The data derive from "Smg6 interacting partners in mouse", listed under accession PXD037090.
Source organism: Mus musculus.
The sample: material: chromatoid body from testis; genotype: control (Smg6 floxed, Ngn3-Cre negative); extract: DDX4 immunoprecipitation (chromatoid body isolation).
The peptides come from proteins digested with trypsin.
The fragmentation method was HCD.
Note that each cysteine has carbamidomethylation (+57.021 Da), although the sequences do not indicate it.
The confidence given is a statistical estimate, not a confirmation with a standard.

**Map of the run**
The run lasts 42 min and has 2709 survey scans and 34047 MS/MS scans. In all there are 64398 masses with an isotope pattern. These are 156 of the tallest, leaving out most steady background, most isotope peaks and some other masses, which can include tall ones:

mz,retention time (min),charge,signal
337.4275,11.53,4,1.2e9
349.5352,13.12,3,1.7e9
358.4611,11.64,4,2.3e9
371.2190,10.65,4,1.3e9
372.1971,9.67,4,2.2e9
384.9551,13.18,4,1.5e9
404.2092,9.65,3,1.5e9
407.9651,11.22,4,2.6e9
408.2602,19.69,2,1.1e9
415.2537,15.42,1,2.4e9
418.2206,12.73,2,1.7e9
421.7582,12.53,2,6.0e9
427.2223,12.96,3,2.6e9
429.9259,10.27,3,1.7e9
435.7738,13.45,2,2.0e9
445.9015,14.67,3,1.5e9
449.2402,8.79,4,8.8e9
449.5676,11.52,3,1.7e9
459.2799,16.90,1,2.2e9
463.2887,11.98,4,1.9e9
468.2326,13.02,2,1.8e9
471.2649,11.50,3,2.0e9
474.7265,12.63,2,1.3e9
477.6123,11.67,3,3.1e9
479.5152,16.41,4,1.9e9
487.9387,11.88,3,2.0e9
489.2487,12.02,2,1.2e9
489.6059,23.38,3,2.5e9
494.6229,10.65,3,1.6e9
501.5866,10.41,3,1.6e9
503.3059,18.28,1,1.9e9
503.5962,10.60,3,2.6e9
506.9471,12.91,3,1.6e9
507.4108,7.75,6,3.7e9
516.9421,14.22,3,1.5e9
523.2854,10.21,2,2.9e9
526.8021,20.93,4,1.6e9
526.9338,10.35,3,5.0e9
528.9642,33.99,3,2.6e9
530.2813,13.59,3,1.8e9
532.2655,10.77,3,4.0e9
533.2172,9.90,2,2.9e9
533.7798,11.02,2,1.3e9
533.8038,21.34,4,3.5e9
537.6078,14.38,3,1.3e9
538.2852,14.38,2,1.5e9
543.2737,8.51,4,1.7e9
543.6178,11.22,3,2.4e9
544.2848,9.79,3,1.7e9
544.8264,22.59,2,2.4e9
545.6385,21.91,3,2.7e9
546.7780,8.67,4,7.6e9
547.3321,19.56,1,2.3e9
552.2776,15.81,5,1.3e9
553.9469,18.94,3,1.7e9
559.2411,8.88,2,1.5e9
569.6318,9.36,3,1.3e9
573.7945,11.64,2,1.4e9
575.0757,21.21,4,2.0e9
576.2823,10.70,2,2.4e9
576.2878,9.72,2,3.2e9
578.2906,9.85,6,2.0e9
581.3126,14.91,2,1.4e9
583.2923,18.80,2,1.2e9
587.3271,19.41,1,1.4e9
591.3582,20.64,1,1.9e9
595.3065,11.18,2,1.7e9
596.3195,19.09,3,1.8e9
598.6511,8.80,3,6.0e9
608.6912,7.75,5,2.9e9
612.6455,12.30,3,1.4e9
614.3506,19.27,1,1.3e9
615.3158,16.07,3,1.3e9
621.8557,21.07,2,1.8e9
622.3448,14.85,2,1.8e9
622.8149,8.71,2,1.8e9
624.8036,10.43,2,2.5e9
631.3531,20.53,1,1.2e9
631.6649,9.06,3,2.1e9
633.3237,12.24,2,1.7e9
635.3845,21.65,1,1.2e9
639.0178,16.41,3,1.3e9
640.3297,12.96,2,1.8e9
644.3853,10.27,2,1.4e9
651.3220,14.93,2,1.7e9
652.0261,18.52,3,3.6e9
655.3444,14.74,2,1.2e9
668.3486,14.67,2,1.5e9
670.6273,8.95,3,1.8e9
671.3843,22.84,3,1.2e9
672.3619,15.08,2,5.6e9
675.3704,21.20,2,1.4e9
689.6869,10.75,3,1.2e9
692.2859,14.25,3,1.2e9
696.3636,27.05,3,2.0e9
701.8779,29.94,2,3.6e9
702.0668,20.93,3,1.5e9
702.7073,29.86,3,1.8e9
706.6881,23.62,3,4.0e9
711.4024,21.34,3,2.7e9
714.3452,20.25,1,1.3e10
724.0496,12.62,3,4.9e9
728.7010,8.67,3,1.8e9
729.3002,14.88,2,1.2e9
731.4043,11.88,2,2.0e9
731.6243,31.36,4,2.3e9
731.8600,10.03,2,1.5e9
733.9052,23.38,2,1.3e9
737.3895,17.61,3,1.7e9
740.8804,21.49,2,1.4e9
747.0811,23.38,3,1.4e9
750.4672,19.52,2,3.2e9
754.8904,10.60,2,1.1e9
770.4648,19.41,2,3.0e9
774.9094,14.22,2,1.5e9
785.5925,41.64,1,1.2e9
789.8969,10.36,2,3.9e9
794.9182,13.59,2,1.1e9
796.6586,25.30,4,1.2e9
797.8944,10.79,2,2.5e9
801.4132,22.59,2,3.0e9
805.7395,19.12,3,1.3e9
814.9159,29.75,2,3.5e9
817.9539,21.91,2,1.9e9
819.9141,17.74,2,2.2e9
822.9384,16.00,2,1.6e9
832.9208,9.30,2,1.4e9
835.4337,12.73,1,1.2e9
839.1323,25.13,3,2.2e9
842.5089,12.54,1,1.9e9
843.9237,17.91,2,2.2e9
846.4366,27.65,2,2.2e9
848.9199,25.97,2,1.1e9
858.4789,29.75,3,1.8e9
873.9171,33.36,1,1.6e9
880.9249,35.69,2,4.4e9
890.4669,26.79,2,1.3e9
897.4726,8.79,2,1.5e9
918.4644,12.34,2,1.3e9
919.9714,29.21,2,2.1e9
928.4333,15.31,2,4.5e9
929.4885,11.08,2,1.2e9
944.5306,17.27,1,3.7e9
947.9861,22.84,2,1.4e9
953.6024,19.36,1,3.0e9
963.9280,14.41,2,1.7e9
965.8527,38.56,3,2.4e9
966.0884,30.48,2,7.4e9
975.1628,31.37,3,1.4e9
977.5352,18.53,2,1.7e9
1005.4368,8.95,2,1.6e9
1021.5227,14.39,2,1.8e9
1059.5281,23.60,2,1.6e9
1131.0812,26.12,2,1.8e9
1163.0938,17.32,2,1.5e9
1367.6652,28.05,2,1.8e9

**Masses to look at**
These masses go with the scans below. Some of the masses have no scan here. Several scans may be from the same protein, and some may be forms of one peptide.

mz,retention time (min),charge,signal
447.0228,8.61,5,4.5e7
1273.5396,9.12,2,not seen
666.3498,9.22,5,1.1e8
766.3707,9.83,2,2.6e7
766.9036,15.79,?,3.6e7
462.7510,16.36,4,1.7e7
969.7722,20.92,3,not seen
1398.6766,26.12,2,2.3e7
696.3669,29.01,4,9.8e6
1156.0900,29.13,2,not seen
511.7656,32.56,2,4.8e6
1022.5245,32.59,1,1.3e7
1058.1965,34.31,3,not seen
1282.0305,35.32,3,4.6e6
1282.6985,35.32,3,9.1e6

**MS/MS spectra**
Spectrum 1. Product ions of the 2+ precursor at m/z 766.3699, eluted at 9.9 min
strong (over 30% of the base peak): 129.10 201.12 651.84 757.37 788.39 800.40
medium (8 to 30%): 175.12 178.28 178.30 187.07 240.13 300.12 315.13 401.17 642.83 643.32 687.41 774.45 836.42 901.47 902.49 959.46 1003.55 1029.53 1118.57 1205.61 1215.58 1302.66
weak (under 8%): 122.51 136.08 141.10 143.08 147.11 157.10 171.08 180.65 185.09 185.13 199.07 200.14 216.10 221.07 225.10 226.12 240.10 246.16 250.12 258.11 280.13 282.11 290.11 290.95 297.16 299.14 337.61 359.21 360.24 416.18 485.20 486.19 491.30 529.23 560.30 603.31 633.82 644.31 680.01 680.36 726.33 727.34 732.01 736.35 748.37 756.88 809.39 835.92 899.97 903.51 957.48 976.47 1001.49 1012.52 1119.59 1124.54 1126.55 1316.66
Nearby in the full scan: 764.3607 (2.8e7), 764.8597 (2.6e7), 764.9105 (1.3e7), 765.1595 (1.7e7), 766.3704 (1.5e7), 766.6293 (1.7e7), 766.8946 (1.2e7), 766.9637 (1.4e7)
Call: QSTGEQLPSTQEAR
Confidence in the match: 0.99
Ion assignments: 175.12 y1; 199.07 b2-NH3; 216.10 b2; 246.16 y2; 299.14 b3-H2O; 300.12 b3-NH3; 315.13 int. GEQ; 416.18 int. TGEQ; 485.20 b5-H2O; 486.19 b5-NH3; 726.33 b7-H2O; 757.37 parent-H2O²⁺; 788.39 y7; 901.47 y8; 1029.53 y9; 1215.58 y11

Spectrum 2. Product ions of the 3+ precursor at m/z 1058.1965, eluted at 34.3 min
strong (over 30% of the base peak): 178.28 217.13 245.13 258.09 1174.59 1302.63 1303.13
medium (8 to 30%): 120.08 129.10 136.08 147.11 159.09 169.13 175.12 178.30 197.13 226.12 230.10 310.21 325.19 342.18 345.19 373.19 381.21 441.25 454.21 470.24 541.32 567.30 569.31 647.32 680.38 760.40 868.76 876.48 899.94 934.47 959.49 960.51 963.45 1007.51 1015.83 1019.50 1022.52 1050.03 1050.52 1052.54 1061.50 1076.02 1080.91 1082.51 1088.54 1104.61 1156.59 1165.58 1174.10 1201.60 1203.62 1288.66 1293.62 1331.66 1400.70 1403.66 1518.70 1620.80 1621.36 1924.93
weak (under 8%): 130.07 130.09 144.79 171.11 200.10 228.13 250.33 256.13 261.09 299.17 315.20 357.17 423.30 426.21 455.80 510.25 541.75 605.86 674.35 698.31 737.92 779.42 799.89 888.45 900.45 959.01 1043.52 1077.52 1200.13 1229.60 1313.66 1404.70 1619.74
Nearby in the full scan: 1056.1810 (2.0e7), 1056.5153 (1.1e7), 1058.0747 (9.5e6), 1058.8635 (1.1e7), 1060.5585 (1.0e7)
Call: GAPFPVPCPVLLGTFTDDSLEAQLHEYAK
Confidence in the match: 0.99
Ion assignments: 120.08 immonium F; 129.10 y1-H2O; 130.09 y1-NH3; 136.08 immonium Y; 147.11 y1; 226.12 b3; 310.21 int. PVL; 342.18 int. PFP; 345.19 a4; 373.19 b4; 381.21 y3; 454.21 int. PVPC; 470.24 b5; 510.25 y4; 541.32 a6; 567.30 int. PCPVL; 569.31 b6; 647.32 y5; 680.38 int. PCPVLL; 760.40 y6; 888.45 y7; 959.49 y8; 1019.50 y18²⁺; 1022.52 b10; 1076.02 y19²⁺; 1088.54 y9; 1165.58 y21-NH3²⁺; 1174.10 y21²⁺; 1174.59 y21²⁺ iso1; 1201.60 y10; 1288.66 y11; 1293.62 y23-H2O²⁺; 1302.63 y23²⁺; 1303.13 y23²⁺ iso1; 1400.70 y25²⁺; 1403.66 y12; 1518.70 y13; 1619.74 y14; 1924.93 y17

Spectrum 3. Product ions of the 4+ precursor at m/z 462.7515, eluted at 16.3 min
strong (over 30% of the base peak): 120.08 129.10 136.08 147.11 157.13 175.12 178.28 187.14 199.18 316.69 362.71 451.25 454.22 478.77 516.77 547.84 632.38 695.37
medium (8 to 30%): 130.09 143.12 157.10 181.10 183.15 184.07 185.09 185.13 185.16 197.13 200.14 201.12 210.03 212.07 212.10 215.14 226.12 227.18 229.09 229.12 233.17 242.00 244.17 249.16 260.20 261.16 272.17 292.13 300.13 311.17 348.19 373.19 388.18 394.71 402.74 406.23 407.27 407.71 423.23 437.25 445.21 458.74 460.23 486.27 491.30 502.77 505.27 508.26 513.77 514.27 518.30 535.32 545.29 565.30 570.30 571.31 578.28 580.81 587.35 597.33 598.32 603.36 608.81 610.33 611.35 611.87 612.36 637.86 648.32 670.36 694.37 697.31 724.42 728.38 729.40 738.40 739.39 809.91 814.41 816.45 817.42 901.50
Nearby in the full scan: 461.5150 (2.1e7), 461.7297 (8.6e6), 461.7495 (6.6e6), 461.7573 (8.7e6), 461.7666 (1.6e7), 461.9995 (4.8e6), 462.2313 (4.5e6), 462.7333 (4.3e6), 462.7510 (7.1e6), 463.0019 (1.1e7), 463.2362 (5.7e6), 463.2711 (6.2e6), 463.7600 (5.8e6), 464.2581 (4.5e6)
Call: YKNREPLMPSPQFIK
Confidence in the match: 0.99
Ion assignments: 120.08 immonium F; 129.10 y1-H2O; 130.09 y1-NH3; 136.08 immonium Y; 147.11 y1; 260.20 y2; 316.69 y5²⁺; 373.19 int. PQF; 394.71 b6²⁺; 407.27 y3; 451.25 b7²⁺; 486.27 int. PQFI; 508.26 b8-NH3²⁺; 516.77 b8²⁺; 518.30 y4-NH3; 535.32 y4; 545.29 b4-NH3; 565.30 b9²⁺; 608.81 b10²⁺; 632.38 y5; 670.36 int. PSPQFI; 816.45 y7; 901.50 b7

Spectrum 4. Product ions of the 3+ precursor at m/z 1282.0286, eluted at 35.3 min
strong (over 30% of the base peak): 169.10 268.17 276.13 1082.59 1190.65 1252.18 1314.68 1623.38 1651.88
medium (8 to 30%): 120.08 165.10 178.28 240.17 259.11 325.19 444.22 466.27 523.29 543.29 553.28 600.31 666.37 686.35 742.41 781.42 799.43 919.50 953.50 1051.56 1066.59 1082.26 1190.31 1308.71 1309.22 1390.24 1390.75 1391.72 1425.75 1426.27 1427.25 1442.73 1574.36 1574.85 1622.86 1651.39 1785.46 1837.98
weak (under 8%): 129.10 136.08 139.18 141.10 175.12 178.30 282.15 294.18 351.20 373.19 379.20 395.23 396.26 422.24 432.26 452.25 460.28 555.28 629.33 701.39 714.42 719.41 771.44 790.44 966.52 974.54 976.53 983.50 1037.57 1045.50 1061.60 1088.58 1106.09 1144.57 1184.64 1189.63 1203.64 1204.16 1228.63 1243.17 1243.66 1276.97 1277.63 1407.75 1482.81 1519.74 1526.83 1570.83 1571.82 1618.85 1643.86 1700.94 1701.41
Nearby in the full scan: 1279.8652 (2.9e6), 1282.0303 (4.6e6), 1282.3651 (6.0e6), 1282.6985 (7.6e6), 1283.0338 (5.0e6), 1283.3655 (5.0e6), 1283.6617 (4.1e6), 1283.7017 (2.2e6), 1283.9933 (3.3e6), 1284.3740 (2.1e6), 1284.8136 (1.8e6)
Call: FQPAVGPPSLAYLPPVMQLPGLKQPENGGTWLTLAR
Confidence in the match: 0.99
Ion assignments: 120.08 immonium F; 136.08 immonium Y; 175.12 y1; 259.11 b2-NH3; 268.17 int. PAV; 276.13 b2; 282.15 int. PPS; 294.18 int. PPV; 325.19 int. PAVG; 351.20 int. VGPP; 373.19 b3; 395.23 int. PPSL; 422.24 y7-NH3²⁺; 444.22 b4; 460.28 y4; 466.27 int. PPSLA; 543.29 b5; 553.28 int. PPVMQ; 600.31 b6; 629.33 int. PPSLAY; 666.37 int. PPVMQL; 742.41 y6-NH3; 919.50 y17²⁺; 974.54 y9; 976.53 b10-H2O; 1088.58 y10; 1190.31 y34³⁺; 1190.65 y34³⁺ iso1; 1203.64 y22²⁺; 1228.63 b12; 1243.17 y23-H2O²⁺; 1243.66 y23-NH3²⁺; 1252.18 y23²⁺; 1308.71 y24²⁺; 1309.22 y24²⁺ iso1; 1314.68 y12; 1390.24 y25²⁺; 1390.75 y25²⁺ iso1; 1425.75 y26²⁺; 1427.25 b27-NH3²⁺; 1442.73 y13; 1570.83 y14; 1574.36 y29²⁺; 1574.85 y29²⁺ iso1; 1622.86 y30²⁺; 1651.39 y31²⁺; 1651.88 y31²⁺ iso1; 1700.94 y32²⁺; 1837.98 y17

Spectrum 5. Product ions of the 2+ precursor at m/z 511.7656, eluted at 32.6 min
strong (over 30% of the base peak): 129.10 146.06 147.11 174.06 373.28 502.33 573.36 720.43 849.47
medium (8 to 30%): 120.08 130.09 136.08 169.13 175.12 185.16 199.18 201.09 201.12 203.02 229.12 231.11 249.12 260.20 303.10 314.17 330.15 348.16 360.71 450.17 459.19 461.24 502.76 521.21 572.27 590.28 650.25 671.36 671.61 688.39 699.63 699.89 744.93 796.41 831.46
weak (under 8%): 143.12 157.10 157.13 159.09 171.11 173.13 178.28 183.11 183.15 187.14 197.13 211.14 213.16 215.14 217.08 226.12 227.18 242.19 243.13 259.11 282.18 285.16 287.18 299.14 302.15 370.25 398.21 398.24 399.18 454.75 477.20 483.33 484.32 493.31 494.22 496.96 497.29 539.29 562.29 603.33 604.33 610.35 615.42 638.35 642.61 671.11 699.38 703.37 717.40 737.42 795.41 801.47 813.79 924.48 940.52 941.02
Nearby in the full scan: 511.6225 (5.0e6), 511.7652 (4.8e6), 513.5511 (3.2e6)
Call: [+42.0106]-MEFAELIK
Confidence in the match: 0.99
Ion assignments: 120.08 immonium F; 129.10 y1-H2O; 130.09 y1-NH3; 146.06 a1; 147.11 y1; 174.06 b1; 199.18 int. LI-CO; 201.09 int. AE; 215.14 int. EL-CO; 227.18 int. LI; 242.19 y2-H2O; 243.13 int. EL; 260.20 y2; 287.18 y5²⁺; 303.10 b2; 314.17 int. AEL; 330.15 int. EFA-H2O; 348.16 int. EFA; 373.28 y3; 450.17 b3; 461.24 int. FAEL; 477.20 int. EFAE; 484.32 y4-H2O; 502.33 y4; 502.76 parent-H2O²⁺; 521.21 b4; 573.36 y5; 650.25 b5; 720.43 y6; 831.46 y7-H2O; 849.47 y7

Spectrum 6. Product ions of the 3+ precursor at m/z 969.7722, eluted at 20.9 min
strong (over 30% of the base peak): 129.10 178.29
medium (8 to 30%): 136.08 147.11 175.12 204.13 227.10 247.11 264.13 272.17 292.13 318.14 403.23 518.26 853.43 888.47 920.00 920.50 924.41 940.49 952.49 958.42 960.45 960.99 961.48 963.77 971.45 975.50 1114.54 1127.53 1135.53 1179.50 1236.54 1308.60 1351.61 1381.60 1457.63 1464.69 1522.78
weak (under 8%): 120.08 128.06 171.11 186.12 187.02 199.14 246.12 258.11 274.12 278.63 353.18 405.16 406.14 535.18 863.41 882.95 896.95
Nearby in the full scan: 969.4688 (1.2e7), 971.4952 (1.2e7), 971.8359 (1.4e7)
Call: QYMEEENYDKIISECSKEIDAQGK
Confidence in the match: 0.90
Ion assignments: 129.10 y1-H2O; 136.08 immonium Y; 147.11 y1; 186.12 y2-H2O; 204.13 y2; 264.13 a2; 274.12 b2-H2O; 292.13 b2; 403.23 y4; 405.16 b3-H2O; 406.14 b3-NH3; 518.26 y5; 535.18 b4-NH3; 853.43 y15²⁺; 888.47 y8; 963.77 parent-H2O³⁺; 975.50 y9; 1135.53 y10; 1308.60 y22²⁺; 1351.61 y12; 1381.60 y23-NH3²⁺; 1464.69 y13

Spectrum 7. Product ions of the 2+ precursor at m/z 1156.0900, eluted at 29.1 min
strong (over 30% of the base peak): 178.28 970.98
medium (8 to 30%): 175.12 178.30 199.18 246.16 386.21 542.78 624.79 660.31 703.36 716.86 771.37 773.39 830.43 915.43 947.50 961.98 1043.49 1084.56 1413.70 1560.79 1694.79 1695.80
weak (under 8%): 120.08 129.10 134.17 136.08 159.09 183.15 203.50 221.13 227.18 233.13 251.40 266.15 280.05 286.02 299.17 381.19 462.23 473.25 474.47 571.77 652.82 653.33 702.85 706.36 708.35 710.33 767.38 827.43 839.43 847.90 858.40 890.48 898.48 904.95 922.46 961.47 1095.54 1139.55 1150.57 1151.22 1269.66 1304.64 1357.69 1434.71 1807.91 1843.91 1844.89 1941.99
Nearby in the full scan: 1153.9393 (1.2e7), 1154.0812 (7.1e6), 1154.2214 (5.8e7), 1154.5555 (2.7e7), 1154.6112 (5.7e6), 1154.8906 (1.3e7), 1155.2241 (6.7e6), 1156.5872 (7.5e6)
Call: LIGSPPWFGSLIQGSPNSSPNR
Confidence in the match: 0.99
Ion assignments: 120.08 immonium F; 159.09 immonium W; 175.12 y1; 199.18 a2; 227.18 b2; 299.17 int. IQG; 381.19 int. PPW; 386.21 y3; 473.25 y4; 771.37 y7; 858.40 y8; 898.48 b8; 915.43 y9; 922.46 y17²⁺; 961.98 y18-H2O²⁺; 970.98 y18²⁺; 1043.49 y10; 1139.55 y11-NH3; 1269.66 y12; 1413.70 y14; 1560.79 y15; 1843.91 y17

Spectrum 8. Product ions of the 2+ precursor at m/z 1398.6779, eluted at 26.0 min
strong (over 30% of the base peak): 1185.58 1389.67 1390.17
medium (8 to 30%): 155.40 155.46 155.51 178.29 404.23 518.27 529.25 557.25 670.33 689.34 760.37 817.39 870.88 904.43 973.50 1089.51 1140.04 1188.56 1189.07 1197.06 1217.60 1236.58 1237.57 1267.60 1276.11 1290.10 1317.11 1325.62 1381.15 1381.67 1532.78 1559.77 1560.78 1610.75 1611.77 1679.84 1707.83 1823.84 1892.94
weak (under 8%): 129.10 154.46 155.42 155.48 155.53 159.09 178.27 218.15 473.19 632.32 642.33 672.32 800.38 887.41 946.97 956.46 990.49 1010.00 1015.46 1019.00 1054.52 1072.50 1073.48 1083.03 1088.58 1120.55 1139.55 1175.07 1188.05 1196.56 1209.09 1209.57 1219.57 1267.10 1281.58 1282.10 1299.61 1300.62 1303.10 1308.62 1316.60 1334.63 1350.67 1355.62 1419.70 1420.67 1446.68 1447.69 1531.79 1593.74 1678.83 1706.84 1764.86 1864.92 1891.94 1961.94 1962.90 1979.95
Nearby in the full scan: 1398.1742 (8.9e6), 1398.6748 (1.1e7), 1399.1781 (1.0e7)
Call: no peptide assigned
Some peaks fit a peptide that may have been co-isolated: SGAFGHLFRPDNFIFGQSGAGNNWAK (2+), giving 218.15 y2; 404.23 y3; 518.27 y4; 557.25 b6; 632.32 y5; 670.33 b7; 689.34 y6; 760.37 y7; 817.39 b8; 904.43 y9; 973.50 b9; 1089.51 y11; 1185.58 b11; 1236.58 y12; 1446.68 b13; 1559.77 b14; 1706.84 b15

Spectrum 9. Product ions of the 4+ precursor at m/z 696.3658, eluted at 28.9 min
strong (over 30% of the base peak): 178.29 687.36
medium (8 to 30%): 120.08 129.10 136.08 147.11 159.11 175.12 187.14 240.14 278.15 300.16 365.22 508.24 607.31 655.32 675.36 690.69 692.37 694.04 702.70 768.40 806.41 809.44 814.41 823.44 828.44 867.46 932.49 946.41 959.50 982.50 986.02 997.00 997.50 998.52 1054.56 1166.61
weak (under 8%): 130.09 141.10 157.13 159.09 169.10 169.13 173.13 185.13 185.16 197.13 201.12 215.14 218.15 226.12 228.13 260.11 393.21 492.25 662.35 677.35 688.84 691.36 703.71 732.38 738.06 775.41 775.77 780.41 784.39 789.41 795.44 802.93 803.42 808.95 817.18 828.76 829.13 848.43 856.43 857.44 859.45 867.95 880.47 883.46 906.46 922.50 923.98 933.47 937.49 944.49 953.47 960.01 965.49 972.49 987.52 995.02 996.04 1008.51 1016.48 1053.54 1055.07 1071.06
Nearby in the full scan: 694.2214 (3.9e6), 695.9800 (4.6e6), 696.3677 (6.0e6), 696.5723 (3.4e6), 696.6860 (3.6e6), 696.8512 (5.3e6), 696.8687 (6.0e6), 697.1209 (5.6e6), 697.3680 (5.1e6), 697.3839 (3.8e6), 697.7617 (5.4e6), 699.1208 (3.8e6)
Call: TIRGFEALIEREWLQAGHPFQQR
Confidence in the match: 0.60
Ion assignments: 120.08 immonium F; 159.09 immonium W; 175.12 y1; 187.14 a2; 197.13 b2-H2O; 215.14 b2; 675.36 y5; 775.41 b7; 986.02 b17²⁺; 1054.56 b18²⁺

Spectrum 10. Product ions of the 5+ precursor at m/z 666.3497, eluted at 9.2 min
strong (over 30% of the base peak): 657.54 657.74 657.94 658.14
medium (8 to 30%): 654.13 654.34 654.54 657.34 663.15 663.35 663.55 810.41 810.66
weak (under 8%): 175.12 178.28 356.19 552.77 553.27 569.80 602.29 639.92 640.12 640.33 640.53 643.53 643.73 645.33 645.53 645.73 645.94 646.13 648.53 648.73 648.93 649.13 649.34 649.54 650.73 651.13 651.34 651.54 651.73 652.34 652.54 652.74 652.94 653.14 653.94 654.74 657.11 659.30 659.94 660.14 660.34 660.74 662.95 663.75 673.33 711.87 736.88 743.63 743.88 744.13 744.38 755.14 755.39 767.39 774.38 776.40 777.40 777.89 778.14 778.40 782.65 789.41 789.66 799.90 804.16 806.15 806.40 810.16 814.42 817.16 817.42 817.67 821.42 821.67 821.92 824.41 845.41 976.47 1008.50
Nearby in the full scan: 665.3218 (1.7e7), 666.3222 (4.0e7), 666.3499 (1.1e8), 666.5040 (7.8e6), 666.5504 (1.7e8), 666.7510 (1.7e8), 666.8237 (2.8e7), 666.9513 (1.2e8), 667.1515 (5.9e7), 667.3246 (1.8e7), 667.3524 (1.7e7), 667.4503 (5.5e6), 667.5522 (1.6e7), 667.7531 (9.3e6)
Call: unidentified

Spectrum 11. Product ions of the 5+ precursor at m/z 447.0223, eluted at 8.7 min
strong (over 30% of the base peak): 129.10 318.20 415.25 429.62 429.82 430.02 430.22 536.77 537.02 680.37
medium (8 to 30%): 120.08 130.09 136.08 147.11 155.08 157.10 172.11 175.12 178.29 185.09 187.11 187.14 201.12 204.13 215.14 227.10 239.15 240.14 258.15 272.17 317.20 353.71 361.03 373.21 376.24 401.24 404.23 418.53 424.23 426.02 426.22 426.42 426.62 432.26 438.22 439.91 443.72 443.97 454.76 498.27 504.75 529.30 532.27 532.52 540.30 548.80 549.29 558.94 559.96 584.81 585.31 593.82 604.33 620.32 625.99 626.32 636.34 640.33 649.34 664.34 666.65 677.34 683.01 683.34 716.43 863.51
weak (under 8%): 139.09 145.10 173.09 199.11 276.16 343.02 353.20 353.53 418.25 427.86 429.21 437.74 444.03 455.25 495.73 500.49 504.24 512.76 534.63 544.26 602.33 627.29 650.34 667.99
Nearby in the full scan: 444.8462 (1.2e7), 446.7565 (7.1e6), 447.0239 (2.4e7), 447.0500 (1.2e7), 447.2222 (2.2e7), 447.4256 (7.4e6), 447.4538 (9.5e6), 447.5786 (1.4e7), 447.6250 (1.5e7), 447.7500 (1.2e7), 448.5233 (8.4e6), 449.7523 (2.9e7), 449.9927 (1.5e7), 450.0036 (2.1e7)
Call: SPGNEREFQEGHFSKKPEK
Confidence in the match: 0.99
Ion assignments: 120.08 immonium F; 129.10 y1-H2O; 130.09 y1-NH3; 147.11 y1; 157.10 a2; 185.09 b2; 187.11 y3²⁺; 258.15 y2-H2O; 276.16 y2; 353.20 y9³⁺; 373.21 y3; 429.62 y18⁵⁺; 429.82 y18⁵⁺ iso1; 430.02 y18⁵⁺ iso2; 430.22 y18⁵⁺ iso3; 432.26 y7²⁺; 529.30 y9²⁺; 584.81 y10-H2O²⁺; 585.31 y10-NH3²⁺; 593.82 y10²⁺; 625.99 y15³⁺; 626.32 y15³⁺ iso1; 649.34 y11-NH3²⁺; 683.01 y17³⁺; 716.43 y6; 863.51 y7

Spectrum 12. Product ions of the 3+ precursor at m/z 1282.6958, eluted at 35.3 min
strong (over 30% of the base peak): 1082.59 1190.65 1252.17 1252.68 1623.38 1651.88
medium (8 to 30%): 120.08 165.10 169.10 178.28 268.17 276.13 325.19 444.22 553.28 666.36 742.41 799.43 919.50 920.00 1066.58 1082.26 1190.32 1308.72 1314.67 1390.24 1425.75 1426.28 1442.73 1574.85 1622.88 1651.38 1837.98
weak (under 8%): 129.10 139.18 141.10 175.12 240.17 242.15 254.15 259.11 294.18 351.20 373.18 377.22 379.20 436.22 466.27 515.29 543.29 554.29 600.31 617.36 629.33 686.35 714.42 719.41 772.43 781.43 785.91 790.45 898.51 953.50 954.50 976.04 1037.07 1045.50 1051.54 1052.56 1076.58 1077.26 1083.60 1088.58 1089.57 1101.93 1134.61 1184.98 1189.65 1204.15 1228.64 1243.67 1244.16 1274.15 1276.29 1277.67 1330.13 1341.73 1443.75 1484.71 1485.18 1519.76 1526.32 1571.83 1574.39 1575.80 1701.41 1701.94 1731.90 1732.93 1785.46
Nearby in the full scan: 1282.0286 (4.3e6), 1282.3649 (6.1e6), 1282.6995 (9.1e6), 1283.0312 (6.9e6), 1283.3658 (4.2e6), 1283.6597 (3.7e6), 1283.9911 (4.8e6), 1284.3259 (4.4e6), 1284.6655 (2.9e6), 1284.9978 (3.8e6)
Call: FQPAVGPPSLAYLPPVMQ[+0.9840]LPGLKQPENGGTWLTLAR via the M+1 peak
Confidence in the match: 0.80
Also possible: FQPAVGPPSLAYLPPVMQLPGLKQPENGGTWLTLAR via the M+2 peak (prob. 0.10)
Ion assignments for the first candidate: 120.08 immonium F; 141.10 int. PA-CO; 169.10 int. PA; 175.12 y1; 254.15 int. VGP; 259.11 b2-NH3; 268.17 int. PAV; 276.13 b2; 294.18 int. PPV; 325.19 int. PAVG; 351.20 int. VGPP; 373.18 b3; 444.22 b4; 466.27 int. PPSLA; 515.29 a5; 543.29 b5; 600.31 b6; 629.33 int. PPSLAY; 742.41 y6-NH3; 785.91 y14²⁺; 919.50 y17²⁺; 920.00 y17²⁺ iso1; 976.04 y18²⁺; 1088.58 y10; 1190.65 y34³⁺; 1204.15 y22²⁺; 1228.64 b12; 1243.67 y23-H2O²⁺; 1244.16 y23-NH3²⁺; 1252.68 y23²⁺; 1314.67 y12; 1341.73 b13; 1426.28 y26²⁺; 1442.73 y13; 1526.32 y28²⁺; 1574.85 y29²⁺; 1623.38 y30²⁺; 1651.88 y31²⁺; 1701.41 y32²⁺; 1785.46 y34²⁺; 1837.98 y17

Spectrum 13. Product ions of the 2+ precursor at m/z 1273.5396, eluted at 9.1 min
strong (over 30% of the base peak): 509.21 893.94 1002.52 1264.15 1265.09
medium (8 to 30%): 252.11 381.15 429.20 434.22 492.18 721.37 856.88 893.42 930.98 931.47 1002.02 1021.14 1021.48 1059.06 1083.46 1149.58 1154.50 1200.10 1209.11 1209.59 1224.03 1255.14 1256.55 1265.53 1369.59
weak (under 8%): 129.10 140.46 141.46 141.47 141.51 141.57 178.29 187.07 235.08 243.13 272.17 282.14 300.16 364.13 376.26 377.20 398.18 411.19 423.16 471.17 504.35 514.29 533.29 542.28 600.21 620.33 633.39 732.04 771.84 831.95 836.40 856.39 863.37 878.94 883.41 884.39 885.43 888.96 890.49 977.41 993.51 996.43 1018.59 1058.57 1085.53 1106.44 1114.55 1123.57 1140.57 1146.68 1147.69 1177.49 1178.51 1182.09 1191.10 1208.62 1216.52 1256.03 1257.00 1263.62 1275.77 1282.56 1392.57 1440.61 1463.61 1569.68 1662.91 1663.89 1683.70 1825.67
Call: NHEQPEQNEASQASCDTSVGTEK
Confidence in the match: 0.99
Ion assignments: 129.10 y1-H2O; 235.08 b2-NH3; 252.11 b2; 364.13 b3-NH3; 377.20 y3; 381.15 b3; 434.22 y4; 492.18 b4-NH3; 509.21 b4; 533.29 y5; 620.33 y6; 721.37 y7; 836.40 y8; 863.37 b7; 977.41 b8; 996.43 y9; 1083.46 y10; 1106.44 b9; 1154.50 y11; 1177.49 b10; 1216.52 y22²⁺; 1265.53 y12-NH3; 1282.56 y12; 1369.59 y13; 1392.57 b12; 1440.61 y14; 1463.61 b13; 1569.68 y15; 1683.70 y16

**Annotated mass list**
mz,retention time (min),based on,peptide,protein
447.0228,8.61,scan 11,SPGNEREFQEGHFSKKPEK,Tex14
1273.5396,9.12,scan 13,NHEQPEQNEASQASCDTSVGTEK,Tex14
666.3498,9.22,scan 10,not assigned,-
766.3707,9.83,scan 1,QSTGEQLPSTQEAR,Tex14
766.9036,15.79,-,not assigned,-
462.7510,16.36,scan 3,YKNREPLMPSPQFIK,Tomm70
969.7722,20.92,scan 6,QYMEEENYDKIISECSKEIDAQGK,Tomm70
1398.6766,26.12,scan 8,not assigned,-
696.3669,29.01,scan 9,TIRGFEALIEREWLQAGHPFQQR (uncertain),"Mtmr9, if the peptide is right"
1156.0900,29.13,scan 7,LIGSPPWFGSLIQGSPNSSPNR,Tex14
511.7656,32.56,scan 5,[+42.0106]-MEFAELIK,Mtmr9
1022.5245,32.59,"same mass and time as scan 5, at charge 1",[+42.0106]-MEFAELIK,Mtmr9
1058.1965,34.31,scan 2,GAPFPVPCPVLLGTFTDDSLEAQLHEYAK,Tex14
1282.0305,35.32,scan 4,FQPAVGPPSLAYLPPVMQLPGLKQPENGGTWLTLAR,Tex14
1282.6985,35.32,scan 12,FQPAVGPPSLAYLPPVMQ[+0.9840]LPGLKQPENGGTWLTLAR via the M+1 peak (uncertain),Tex14

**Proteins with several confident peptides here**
- Scans 1, 2, 4, 7, 11, 12 and 13: 6 peptides of Inactive serine/threonine-protein kinase TEX14 (Tex14, Q7M6U3). These scans cover residues 4-32, 172-193, 786-840, 876-889 and 1032-1054 of its 1450 residues.
- Scans 3 and 6: 2 peptides of Mitochondrial import receptor subunit TOM70 (Tomm70, Q9CZW5). These scans cover residues 247-261 and 306-329 of its 611 residues.